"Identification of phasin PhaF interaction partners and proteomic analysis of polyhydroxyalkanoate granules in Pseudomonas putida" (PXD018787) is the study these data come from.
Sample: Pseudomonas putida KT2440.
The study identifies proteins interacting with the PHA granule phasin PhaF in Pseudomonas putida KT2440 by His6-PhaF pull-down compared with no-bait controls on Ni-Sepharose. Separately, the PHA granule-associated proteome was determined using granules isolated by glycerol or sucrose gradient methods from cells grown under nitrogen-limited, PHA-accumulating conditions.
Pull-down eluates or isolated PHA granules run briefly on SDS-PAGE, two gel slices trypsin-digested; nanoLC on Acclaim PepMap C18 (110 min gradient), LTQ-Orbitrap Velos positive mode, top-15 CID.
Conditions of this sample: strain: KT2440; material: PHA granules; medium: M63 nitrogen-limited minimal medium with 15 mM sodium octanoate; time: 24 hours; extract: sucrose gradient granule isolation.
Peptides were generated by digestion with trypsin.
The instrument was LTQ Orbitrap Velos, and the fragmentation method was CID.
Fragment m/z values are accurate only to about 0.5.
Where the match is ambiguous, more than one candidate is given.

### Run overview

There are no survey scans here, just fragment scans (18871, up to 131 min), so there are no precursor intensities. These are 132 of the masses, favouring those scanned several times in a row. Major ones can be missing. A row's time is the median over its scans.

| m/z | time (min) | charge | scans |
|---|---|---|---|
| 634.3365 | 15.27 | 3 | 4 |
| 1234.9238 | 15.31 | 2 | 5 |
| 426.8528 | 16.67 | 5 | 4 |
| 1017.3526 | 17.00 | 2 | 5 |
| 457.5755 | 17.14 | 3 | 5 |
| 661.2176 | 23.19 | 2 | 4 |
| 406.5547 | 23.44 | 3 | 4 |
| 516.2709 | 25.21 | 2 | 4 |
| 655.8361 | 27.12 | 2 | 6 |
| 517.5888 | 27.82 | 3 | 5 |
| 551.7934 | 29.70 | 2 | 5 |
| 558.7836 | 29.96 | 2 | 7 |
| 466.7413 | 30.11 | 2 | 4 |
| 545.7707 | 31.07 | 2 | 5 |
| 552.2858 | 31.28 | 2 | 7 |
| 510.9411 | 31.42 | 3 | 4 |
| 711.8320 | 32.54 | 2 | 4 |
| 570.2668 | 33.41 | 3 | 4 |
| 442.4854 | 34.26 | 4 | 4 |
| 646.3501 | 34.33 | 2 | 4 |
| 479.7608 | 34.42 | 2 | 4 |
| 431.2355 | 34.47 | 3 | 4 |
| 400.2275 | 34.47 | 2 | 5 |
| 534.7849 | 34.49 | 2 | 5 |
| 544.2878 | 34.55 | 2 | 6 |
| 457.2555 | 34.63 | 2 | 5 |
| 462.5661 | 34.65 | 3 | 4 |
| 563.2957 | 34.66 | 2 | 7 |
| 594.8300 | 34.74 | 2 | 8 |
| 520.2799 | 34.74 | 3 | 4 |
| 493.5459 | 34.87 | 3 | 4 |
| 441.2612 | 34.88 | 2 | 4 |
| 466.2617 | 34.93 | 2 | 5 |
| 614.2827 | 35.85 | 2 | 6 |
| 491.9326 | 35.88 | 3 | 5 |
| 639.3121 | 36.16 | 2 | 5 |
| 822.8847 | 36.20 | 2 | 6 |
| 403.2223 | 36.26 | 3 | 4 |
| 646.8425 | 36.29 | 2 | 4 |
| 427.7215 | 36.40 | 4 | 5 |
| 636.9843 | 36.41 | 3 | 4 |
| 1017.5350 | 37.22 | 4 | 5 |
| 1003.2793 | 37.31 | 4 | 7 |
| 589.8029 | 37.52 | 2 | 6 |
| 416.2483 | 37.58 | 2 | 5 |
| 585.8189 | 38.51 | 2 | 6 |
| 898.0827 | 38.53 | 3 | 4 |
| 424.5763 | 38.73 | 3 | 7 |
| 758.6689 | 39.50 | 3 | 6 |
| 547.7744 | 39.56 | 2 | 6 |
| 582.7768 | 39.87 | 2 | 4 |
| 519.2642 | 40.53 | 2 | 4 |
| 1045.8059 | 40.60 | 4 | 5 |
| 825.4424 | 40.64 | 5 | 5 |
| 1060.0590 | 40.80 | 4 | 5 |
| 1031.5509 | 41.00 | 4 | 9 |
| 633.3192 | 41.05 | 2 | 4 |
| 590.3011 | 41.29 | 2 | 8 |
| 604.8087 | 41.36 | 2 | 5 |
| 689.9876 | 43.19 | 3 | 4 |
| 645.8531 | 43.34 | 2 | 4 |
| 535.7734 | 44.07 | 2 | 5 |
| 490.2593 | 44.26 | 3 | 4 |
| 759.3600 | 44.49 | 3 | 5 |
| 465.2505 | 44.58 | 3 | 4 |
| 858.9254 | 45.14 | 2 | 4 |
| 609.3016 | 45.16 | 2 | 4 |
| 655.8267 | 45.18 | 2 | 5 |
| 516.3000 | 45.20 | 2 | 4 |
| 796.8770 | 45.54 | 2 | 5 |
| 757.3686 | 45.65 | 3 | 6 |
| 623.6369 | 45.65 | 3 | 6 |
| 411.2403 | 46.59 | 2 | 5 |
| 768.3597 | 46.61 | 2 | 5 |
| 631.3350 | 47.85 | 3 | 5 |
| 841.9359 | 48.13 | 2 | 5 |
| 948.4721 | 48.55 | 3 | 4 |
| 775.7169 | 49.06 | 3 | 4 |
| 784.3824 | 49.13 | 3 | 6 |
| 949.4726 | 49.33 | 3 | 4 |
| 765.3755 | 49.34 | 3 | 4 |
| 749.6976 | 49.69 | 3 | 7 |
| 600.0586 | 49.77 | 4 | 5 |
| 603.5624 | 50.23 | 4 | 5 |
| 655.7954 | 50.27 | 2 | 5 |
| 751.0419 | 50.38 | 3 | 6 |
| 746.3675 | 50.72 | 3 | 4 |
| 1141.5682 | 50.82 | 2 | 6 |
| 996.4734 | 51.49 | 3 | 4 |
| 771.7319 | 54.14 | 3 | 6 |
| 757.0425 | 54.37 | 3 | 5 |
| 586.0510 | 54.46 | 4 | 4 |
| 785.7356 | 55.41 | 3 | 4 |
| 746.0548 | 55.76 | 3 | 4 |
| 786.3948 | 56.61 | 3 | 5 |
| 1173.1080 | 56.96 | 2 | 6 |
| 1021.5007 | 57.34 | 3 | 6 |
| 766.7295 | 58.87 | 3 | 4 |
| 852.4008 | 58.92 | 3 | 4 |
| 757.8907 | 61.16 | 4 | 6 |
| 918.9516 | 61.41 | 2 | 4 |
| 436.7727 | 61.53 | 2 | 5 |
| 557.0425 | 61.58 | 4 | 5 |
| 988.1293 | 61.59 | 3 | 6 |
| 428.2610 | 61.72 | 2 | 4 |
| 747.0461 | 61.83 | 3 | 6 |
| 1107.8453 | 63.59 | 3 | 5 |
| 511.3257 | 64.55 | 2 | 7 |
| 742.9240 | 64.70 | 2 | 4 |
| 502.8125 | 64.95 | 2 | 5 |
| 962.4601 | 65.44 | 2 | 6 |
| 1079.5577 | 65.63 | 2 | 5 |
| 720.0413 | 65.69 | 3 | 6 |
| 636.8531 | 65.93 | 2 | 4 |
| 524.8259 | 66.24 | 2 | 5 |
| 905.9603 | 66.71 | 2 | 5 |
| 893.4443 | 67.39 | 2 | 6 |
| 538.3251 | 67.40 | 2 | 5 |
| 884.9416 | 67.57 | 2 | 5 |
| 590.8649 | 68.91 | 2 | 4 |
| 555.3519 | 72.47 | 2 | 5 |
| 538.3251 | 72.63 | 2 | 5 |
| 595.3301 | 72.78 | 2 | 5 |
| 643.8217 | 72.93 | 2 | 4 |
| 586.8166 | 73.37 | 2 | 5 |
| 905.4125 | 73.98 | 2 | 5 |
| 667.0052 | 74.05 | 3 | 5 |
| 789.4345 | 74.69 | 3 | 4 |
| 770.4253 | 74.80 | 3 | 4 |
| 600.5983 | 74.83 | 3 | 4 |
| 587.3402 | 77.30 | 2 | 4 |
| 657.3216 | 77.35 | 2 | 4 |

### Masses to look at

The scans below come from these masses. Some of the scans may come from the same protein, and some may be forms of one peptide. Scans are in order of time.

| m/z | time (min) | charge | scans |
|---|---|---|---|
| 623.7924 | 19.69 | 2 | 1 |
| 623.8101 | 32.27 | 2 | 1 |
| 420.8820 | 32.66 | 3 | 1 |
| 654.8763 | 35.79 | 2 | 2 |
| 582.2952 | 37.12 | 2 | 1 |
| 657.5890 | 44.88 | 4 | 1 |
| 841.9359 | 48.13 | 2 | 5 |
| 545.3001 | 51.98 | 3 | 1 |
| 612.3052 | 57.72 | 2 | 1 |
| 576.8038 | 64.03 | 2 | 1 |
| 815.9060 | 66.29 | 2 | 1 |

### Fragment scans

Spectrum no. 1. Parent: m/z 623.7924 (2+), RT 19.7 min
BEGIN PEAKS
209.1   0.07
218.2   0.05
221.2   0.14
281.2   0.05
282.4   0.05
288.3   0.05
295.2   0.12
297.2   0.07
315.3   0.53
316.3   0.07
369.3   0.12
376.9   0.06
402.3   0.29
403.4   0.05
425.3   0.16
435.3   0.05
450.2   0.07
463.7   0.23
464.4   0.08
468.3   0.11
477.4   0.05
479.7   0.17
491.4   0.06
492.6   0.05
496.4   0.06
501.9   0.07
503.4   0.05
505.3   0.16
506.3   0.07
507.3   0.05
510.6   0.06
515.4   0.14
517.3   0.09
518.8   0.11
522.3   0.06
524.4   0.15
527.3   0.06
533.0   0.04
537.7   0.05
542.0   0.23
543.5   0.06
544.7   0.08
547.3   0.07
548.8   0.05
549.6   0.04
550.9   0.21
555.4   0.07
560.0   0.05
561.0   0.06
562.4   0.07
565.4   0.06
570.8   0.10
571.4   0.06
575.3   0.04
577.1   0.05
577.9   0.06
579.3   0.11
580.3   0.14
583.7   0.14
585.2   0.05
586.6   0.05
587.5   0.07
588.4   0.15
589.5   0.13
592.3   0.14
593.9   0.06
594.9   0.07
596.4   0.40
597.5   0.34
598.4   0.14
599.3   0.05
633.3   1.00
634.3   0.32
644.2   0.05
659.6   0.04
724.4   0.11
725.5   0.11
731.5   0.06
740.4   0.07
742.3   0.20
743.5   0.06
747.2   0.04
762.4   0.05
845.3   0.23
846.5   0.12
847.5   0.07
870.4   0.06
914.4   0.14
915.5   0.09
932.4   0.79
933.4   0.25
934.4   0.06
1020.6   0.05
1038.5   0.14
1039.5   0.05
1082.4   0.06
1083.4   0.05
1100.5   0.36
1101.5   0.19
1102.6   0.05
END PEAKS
Putative IDs:
#1 AHPAQQPDSPAQ	99%
Source protein: Maleylacetoacetate isomerase (hmgC, Q88E49)
What each peak is:
m/z 209.1: b_2
m/z 218.2: y_2
m/z 297.2: y_3-H2O
m/z 315.3: y_3
m/z 402.3: y_4
m/z 403.4: y_4 isotope
m/z 505.3: b_5
m/z 506.3: b_5 isotope
m/z 515.4: b_10 2+
m/z 517.3: y_5
m/z 550.9: b_11 2+
m/z 588.4: y_11 2+
m/z 633.3: b_6
m/z 634.3: b_6 isotope
m/z 742.3: y_7
m/z 743.5: y_7 isotope
m/z 845.3: b_8
m/z 846.5: b_8 isotope
m/z 870.4: y_8
m/z 914.4: b_9-H2O
m/z 915.5: b_9-H2O isotope
m/z 932.4: b_9
m/z 933.4: b_9 isotope
m/z 1020.6: y_10-H2O
m/z 1038.5: y_10
m/z 1039.5: y_10 isotope
m/z 1100.5: b_11
m/z 1101.5: b_11 isotope

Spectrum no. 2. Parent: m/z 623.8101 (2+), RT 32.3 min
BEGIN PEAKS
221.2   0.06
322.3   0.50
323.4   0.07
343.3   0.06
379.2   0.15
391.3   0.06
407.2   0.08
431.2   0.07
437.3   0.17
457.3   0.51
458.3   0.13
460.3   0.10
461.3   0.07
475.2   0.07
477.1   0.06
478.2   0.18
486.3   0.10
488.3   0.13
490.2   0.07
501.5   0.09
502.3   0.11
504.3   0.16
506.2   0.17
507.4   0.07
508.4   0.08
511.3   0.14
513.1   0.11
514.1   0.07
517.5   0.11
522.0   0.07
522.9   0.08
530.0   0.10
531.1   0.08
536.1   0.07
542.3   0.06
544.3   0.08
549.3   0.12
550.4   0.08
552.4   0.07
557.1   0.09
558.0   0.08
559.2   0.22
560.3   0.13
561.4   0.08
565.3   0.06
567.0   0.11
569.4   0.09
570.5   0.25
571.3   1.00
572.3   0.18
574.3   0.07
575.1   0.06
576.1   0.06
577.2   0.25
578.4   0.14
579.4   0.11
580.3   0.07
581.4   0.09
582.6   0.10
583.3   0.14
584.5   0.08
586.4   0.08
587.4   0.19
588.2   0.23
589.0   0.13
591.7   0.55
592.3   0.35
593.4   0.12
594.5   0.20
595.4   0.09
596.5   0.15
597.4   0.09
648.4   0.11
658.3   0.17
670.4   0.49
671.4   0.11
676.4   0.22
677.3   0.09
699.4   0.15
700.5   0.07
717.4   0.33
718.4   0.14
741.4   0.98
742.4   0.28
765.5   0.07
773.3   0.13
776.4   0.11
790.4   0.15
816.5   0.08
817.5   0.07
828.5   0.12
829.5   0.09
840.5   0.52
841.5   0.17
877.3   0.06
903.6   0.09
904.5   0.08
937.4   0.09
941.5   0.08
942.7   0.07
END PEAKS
Putative IDs:
#1 GEGYVAVNPQGR	99%
Source protein: Maleylacetoacetate isomerase (hmgC, Q88E49)
What each peak is:
m/z 407.2: b_4
m/z 457.3: y_4
m/z 458.3: y_4 isotope
m/z 478.2: a_5
m/z 488.3: b_5-H2O
m/z 506.2: b_5
m/z 571.3: y_5
m/z 572.3: y_5 isotope
m/z 577.2: b_6
m/z 658.3: b_7-H2O
m/z 670.4: y_6
m/z 671.4: y_6 isotope
m/z 676.4: b_7
m/z 677.3: b_7 isotope
m/z 741.4: y_7
m/z 742.4: y_7 isotope
m/z 773.3: b_8-NH3
m/z 790.4: b_8
m/z 840.5: y_8
m/z 841.5: y_8 isotope

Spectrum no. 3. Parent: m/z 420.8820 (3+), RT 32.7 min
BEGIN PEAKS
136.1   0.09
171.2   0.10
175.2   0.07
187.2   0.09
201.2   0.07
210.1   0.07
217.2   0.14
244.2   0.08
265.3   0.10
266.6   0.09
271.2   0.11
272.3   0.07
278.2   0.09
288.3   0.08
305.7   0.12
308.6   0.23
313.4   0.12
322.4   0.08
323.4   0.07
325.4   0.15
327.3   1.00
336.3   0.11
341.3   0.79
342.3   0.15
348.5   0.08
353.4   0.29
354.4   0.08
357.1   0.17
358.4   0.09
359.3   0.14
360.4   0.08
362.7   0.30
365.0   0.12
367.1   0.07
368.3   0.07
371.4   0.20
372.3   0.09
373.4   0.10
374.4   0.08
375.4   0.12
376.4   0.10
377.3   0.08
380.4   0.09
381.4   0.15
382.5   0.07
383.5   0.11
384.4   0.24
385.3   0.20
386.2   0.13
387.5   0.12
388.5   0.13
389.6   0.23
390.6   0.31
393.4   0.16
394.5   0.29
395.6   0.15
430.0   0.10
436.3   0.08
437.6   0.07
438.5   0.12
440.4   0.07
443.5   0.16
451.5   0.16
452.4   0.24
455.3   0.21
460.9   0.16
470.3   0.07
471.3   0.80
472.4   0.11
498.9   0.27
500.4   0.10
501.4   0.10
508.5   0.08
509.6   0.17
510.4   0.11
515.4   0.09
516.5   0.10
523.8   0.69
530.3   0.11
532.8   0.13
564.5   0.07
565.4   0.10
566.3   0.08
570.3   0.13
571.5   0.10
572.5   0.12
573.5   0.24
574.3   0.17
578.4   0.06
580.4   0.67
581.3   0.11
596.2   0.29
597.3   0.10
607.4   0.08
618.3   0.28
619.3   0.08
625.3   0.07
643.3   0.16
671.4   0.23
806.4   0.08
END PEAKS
Putative IDs:
#1 TYHIQYNPPK	99%
Source protein: Adenylate kinase (adk, P0A136)
What each peak is:
m/z 136.1: imm Y
m/z 244.2: y_2
m/z 265.3: b_2
m/z 322.4: b_5 2+
m/z 341.3: y_3
m/z 455.3: y_4
m/z 460.9: b_7 2+
m/z 498.9: y_8 2+
m/z 515.4: b_4
m/z 580.4: y_9 2+
m/z 618.3: y_5
m/z 619.3: y_5 isotope
m/z 643.3: b_5
m/z 806.4: b_6

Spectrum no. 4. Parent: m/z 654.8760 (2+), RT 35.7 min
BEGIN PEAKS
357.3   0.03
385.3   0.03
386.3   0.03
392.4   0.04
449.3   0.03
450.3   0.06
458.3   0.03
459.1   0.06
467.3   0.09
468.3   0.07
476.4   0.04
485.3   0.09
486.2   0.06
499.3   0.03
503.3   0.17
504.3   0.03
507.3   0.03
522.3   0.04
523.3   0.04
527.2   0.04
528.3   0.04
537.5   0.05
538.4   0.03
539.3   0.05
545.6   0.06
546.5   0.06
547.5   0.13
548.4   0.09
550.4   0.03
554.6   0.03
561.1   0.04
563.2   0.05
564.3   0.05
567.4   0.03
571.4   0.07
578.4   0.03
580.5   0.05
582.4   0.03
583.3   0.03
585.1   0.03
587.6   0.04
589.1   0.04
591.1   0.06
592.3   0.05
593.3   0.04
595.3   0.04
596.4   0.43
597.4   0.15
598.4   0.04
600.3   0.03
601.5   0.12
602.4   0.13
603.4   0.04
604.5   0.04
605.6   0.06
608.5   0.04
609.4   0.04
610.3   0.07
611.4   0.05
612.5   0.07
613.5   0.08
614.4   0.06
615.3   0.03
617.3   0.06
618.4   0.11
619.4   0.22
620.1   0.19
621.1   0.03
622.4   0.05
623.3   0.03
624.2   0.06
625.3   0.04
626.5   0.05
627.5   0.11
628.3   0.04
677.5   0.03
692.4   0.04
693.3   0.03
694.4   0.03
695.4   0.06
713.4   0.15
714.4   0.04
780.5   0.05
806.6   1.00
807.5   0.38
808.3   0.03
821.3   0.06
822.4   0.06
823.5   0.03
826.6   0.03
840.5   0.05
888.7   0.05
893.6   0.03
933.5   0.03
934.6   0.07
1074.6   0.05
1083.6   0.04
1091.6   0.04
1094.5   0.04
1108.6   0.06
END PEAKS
Putative IDs:
#1 VTSSQPLPGPVVK	85%
#2 KPEQLPLDAVAK	10%
More than one sequence is compatible with the scan.
Source protein: Motility protein fimV (fimV, Q88LE1)
What each peak is under the best match:
m/z 357.3: b_4-H2O
m/z 485.3: b_5-H2O
m/z 499.3: y_5
m/z 503.3: b_5
m/z 504.3: b_5 isotope
m/z 582.4: b_6-H2O
m/z 583.3: b_6-NH3
m/z 596.4: y_6
m/z 597.4: y_6 isotope
m/z 600.3: b_6
m/z 695.4: b_7-H2O
m/z 713.4: b_7
m/z 714.4: b_7 isotope
m/z 806.6: y_8
m/z 807.5: y_8 isotope
m/z 934.6: y_9
m/z 1091.6: y_11-NH3
m/z 1108.6: y_11

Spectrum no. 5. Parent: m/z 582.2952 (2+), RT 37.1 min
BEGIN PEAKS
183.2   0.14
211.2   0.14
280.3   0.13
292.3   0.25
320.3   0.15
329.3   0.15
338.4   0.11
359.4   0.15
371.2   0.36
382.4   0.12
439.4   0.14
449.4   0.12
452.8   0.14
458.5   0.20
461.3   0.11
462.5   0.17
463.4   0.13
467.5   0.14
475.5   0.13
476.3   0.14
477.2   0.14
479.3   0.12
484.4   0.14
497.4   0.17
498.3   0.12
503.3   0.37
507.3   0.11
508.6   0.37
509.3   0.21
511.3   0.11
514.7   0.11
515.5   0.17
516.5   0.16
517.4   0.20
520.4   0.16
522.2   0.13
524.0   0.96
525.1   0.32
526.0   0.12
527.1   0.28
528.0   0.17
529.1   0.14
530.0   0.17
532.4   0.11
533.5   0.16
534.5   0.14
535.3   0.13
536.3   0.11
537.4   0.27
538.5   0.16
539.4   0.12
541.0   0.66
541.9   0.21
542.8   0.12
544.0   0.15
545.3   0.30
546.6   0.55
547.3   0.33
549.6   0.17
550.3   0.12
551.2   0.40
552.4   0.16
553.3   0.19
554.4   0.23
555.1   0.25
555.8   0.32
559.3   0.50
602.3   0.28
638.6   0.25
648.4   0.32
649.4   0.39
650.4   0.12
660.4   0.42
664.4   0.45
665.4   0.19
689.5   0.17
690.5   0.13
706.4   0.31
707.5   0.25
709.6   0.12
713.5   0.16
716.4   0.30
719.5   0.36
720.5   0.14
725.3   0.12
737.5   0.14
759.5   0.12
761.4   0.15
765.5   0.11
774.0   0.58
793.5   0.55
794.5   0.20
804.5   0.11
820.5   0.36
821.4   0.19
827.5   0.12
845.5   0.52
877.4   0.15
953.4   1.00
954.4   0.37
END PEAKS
Putative IDs: no reliable match

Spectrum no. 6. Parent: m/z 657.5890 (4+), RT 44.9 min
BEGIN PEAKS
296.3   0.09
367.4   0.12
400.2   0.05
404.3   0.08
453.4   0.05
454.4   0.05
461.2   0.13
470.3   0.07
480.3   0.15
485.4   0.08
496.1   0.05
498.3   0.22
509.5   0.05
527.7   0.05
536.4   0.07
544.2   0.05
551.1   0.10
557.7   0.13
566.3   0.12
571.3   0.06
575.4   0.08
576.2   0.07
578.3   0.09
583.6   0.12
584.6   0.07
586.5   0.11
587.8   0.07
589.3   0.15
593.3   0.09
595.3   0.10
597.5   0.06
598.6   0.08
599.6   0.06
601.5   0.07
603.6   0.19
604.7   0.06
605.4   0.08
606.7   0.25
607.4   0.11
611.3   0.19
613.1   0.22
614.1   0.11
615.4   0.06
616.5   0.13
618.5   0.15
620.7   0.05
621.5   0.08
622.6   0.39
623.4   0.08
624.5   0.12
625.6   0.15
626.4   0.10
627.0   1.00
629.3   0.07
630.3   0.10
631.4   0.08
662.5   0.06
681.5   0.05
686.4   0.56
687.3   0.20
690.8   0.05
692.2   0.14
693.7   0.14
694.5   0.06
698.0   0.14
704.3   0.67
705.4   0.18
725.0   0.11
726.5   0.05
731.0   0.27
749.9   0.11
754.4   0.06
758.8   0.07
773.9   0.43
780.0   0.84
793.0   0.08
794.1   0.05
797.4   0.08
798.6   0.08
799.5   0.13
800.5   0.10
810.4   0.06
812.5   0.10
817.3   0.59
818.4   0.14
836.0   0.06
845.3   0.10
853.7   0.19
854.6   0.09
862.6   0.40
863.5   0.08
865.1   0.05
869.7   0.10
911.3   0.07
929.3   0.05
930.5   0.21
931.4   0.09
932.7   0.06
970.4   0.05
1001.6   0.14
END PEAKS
Putative IDs: unassigned

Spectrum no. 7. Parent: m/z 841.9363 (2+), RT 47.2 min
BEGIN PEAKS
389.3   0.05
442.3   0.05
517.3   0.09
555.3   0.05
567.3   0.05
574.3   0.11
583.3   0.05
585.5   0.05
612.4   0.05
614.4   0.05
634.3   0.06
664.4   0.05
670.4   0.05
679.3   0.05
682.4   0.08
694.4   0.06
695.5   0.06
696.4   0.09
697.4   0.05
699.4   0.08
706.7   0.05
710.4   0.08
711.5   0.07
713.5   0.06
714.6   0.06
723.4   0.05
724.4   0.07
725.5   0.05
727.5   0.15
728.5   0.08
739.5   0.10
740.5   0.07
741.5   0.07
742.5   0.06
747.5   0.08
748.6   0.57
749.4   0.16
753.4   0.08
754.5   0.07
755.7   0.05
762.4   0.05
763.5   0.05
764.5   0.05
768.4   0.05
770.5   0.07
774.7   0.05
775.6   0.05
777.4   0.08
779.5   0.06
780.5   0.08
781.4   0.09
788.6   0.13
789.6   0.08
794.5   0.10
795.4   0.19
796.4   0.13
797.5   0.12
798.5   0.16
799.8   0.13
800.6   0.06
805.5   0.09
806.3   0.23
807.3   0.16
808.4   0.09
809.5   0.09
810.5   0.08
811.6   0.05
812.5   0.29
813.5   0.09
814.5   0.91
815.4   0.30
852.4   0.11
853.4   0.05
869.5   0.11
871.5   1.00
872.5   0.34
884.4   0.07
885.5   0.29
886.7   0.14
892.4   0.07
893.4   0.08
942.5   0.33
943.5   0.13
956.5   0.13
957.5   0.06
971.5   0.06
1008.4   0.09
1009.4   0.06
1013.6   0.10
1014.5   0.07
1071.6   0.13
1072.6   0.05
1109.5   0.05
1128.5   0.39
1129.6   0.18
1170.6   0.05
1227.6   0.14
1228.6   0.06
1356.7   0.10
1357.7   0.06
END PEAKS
Putative IDs:
#1 LNVEVD[Carbamidomethyl]AAPTVDLNR	50%
#2 LNVEVDAAPTVD[Carbamidomethyl]LNR	15%
Too few site-determining ions to place the modification firmly.
What each peak is under the best match:
m/z 517.3: y_4
m/z 555.3: b_5
m/z 614.4: y_11 2+
m/z 710.4: b_6-NH3
m/z 727.5: b_6
m/z 780.5: b_7-H2O
m/z 781.4: b_7-NH3
m/z 798.5: b_7
m/z 814.5: y_7
m/z 815.4: y_7 isotope
m/z 852.4: b_8-NH3
m/z 853.4: b_8-NH3 isotope
m/z 869.5: b_8
m/z 885.5: y_8
m/z 886.7: y_8 isotope
m/z 956.5: y_9
m/z 957.5: y_9 isotope
m/z 1128.5: y_10
m/z 1129.6: y_10 isotope
m/z 1227.6: y_11
m/z 1228.6: y_11 isotope
m/z 1356.7: y_12
m/z 1357.7: y_12 isotope

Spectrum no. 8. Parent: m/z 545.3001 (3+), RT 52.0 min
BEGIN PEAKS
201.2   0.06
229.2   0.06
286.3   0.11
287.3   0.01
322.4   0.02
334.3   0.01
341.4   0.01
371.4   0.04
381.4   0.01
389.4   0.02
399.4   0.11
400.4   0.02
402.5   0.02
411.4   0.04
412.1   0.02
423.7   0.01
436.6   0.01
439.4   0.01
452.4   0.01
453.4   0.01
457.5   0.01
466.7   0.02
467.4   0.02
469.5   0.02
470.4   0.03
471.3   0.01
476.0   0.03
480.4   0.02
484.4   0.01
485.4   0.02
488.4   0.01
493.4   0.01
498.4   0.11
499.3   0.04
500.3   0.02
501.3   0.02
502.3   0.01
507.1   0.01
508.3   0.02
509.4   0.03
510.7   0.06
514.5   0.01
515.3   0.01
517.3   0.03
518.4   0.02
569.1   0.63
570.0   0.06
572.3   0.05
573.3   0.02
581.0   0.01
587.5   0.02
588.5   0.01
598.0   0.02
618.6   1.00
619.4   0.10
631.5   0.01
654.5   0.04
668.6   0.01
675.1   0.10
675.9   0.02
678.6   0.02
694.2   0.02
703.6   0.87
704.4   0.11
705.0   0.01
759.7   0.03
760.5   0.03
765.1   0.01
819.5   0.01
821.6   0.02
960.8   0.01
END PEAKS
Putative IDs:
#1 DLGLVADEPHSLLVR	99%
Source protein: Inner membrane protein AmpE (PP_0790, Q88PQ8)
What each peak is:
m/z 201.2: a_2
m/z 229.2: b_2
m/z 286.3: b_3
m/z 399.4: b_4
m/z 400.4: b_4 isotope
m/z 411.4: y_7 2+
m/z 470.4: a_5
m/z 476.0: y_8 2+
m/z 498.4: b_5
m/z 499.3: b_5 isotope
m/z 569.1: y_10 2+
m/z 618.6: y_11 2+
m/z 675.1: y_12 2+
m/z 703.6: y_13 2+
m/z 821.6: y_7

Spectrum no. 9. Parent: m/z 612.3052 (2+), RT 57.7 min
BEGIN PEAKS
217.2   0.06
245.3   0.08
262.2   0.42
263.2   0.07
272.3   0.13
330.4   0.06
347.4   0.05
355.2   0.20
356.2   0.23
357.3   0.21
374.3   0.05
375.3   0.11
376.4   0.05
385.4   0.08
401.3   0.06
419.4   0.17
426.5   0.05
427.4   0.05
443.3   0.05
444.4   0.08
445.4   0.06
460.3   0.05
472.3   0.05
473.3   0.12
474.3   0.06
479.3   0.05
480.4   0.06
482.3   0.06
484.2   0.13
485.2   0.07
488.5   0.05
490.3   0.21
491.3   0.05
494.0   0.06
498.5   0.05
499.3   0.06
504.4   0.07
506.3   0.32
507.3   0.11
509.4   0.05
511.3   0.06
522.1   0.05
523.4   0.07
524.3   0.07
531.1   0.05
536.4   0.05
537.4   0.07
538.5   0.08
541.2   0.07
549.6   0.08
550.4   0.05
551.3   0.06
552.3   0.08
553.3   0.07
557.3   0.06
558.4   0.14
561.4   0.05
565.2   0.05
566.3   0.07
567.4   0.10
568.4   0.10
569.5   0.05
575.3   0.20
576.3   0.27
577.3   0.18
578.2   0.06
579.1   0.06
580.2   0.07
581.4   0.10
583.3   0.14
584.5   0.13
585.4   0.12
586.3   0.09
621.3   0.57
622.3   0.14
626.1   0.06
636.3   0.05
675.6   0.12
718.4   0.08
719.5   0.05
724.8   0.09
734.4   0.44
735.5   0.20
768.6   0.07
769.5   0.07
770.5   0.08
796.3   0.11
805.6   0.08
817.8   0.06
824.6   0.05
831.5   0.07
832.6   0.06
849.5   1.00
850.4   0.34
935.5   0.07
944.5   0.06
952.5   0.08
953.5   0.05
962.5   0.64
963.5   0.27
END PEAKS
Putative IDs:
#1 FNIDLDSFPR	99%
Source protein: Maleylacetoacetate isomerase (hmgC, Q88E49)
What each peak is:
m/z 262.2: b_2
m/z 272.3: y_2
m/z 375.3: b_3
m/z 401.3: y_3-H2O
m/z 419.4: y_3
m/z 472.3: b_4-H2O
m/z 473.3: b_4-NH3
m/z 490.3: b_4
m/z 491.3: b_4 isotope
m/z 506.3: y_4
m/z 507.3: y_4 isotope
m/z 621.3: y_5
m/z 622.3: y_5 isotope
m/z 718.4: b_6
m/z 734.4: y_6
m/z 735.5: y_6 isotope
m/z 831.5: y_7-H2O
m/z 849.5: y_7
m/z 850.4: y_7 isotope
m/z 935.5: b_8-NH3
m/z 944.5: y_8-H2O
m/z 952.5: b_8
m/z 953.5: b_8 isotope
m/z 962.5: y_8
m/z 963.5: y_8 isotope

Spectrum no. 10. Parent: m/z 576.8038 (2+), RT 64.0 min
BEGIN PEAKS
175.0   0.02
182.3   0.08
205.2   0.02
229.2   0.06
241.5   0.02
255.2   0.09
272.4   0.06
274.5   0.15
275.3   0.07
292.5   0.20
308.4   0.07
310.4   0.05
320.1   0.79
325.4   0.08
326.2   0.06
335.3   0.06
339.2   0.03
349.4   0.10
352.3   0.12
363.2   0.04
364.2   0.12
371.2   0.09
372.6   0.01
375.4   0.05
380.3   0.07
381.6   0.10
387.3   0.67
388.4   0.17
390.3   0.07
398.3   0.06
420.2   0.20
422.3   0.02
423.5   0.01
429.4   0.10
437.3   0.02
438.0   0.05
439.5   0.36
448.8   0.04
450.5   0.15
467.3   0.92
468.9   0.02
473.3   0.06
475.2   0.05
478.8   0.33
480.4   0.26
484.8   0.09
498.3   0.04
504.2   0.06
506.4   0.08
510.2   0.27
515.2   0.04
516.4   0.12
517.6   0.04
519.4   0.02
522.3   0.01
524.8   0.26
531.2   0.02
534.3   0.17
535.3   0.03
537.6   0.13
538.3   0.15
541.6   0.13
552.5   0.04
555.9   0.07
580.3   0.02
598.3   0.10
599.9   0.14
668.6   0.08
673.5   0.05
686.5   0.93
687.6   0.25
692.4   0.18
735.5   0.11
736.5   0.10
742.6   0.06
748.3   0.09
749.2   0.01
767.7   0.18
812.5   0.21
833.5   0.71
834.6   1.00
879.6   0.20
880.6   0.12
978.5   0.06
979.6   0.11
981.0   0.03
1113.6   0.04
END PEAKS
Putative IDs:
#1 DGFFIGELVR	50%
#2 DGFFLGELVR	50%
The I/L forms fit the peaks equally well.
Source protein: Inner membrane protein AmpE (PP_0790, Q88PQ8)
What each peak is under the best match:
m/z 320.1: b_3
m/z 387.3: y_3
m/z 388.4: y_3 isotope
m/z 467.3: b_4
m/z 516.4: y_4
m/z 580.3: b_5
m/z 668.6: y_6-H2O
m/z 686.5: y_6
m/z 687.6: y_6 isotope
m/z 748.3: b_7-H2O
m/z 749.2: b_7-H2O isotope
m/z 833.5: y_7
m/z 879.6: b_8
m/z 880.6: b_8 isotope
m/z 978.5: b_9

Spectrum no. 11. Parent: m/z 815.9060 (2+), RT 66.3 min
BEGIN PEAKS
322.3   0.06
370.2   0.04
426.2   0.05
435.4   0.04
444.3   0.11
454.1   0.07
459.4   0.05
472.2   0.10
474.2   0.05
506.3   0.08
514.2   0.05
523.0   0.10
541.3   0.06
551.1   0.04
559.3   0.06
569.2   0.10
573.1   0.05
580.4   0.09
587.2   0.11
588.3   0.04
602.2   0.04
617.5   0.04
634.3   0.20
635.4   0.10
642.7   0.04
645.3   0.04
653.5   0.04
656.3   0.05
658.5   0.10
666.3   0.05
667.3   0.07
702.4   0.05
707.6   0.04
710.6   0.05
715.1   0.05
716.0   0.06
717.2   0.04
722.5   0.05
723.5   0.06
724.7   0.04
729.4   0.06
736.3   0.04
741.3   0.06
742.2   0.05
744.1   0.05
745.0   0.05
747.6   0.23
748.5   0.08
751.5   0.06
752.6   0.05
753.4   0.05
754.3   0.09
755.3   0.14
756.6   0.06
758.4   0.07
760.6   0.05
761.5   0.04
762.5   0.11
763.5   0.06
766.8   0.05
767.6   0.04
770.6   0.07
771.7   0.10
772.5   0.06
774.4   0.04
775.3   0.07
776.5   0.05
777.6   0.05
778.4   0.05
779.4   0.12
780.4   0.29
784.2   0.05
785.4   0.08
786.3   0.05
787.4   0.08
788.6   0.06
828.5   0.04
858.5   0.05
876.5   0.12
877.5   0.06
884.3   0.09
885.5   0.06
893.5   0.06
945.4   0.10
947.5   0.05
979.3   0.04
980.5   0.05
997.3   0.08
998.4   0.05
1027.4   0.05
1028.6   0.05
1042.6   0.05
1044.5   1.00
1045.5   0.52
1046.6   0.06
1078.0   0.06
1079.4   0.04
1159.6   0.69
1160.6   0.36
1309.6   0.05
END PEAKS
Putative IDs:
#1 GEDGIDPAELQALFR	99%
Source protein: Periplasmic chaperone PpiD (PP_2304, Q88KI6)
What each peak is:
m/z 322.3: y_2
m/z 435.4: y_3
m/z 444.3: a_5
m/z 454.1: b_5-H2O
m/z 472.2: b_5
m/z 506.3: y_4
m/z 523.0: y_9 2+
m/z 559.3: a_6
m/z 569.2: b_6-H2O
m/z 580.4: y_10 2+
m/z 587.2: b_6
m/z 588.3: b_6 isotope
m/z 634.3: y_5
m/z 635.4: y_5 isotope
m/z 666.3: b_7-H2O
m/z 729.4: y_6-H2O
m/z 747.6: y_6
m/z 748.5: y_6 isotope
m/z 755.3: b_8
m/z 858.5: y_7-H2O
m/z 876.5: y_7
m/z 877.5: y_7 isotope
m/z 884.3: b_9
m/z 885.5: b_9 isotope
m/z 947.5: y_8
m/z 979.3: b_10-H2O
m/z 1044.5: y_9
m/z 1045.5: y_9 isotope
m/z 1159.6: y_10
m/z 1160.6: y_10 isotope
m/z 1309.6: b_13

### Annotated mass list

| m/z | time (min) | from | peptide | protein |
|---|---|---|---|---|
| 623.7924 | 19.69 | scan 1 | AHPAQQPDSPAQ | hmgC |
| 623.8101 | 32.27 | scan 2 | GEGYVAVNPQGR | hmgC |
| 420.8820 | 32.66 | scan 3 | TYHIQYNPPK | adk |
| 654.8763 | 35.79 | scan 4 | VTSSQPLPGPVVK | fimV |
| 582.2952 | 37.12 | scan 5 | unassigned | - |
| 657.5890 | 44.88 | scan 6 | unassigned | - |
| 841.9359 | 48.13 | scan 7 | LNVEVD[Carbamidomethyl]AAPTVDLNR (uncertain) | - |
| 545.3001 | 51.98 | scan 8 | DLGLVADEPHSLLVR | Inner membrane protein AmpE (Q88PQ8) |
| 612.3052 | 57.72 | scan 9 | FNIDLDSFPR | hmgC |
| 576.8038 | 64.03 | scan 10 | DGFFIGELVR (I or L uncertain) | Inner membrane protein AmpE (Q88PQ8) |
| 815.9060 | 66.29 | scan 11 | GEDGIDPAELQALFR | Periplasmic chaperone PpiD (Q88KI6) |

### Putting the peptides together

- Scans 1, 2 and 9: 3 peptides of Maleylacetoacetate isomerase (hmgC, Q88E49). These scans cover residues 40-51, 173-182 and 199-210 of its 210 residues.
- Scans 8 and 10: 2 peptides of Inner membrane protein AmpE (PP_0790, Q88PQ8). These scans cover residues 25-34 and 117-131 of its 276 residues.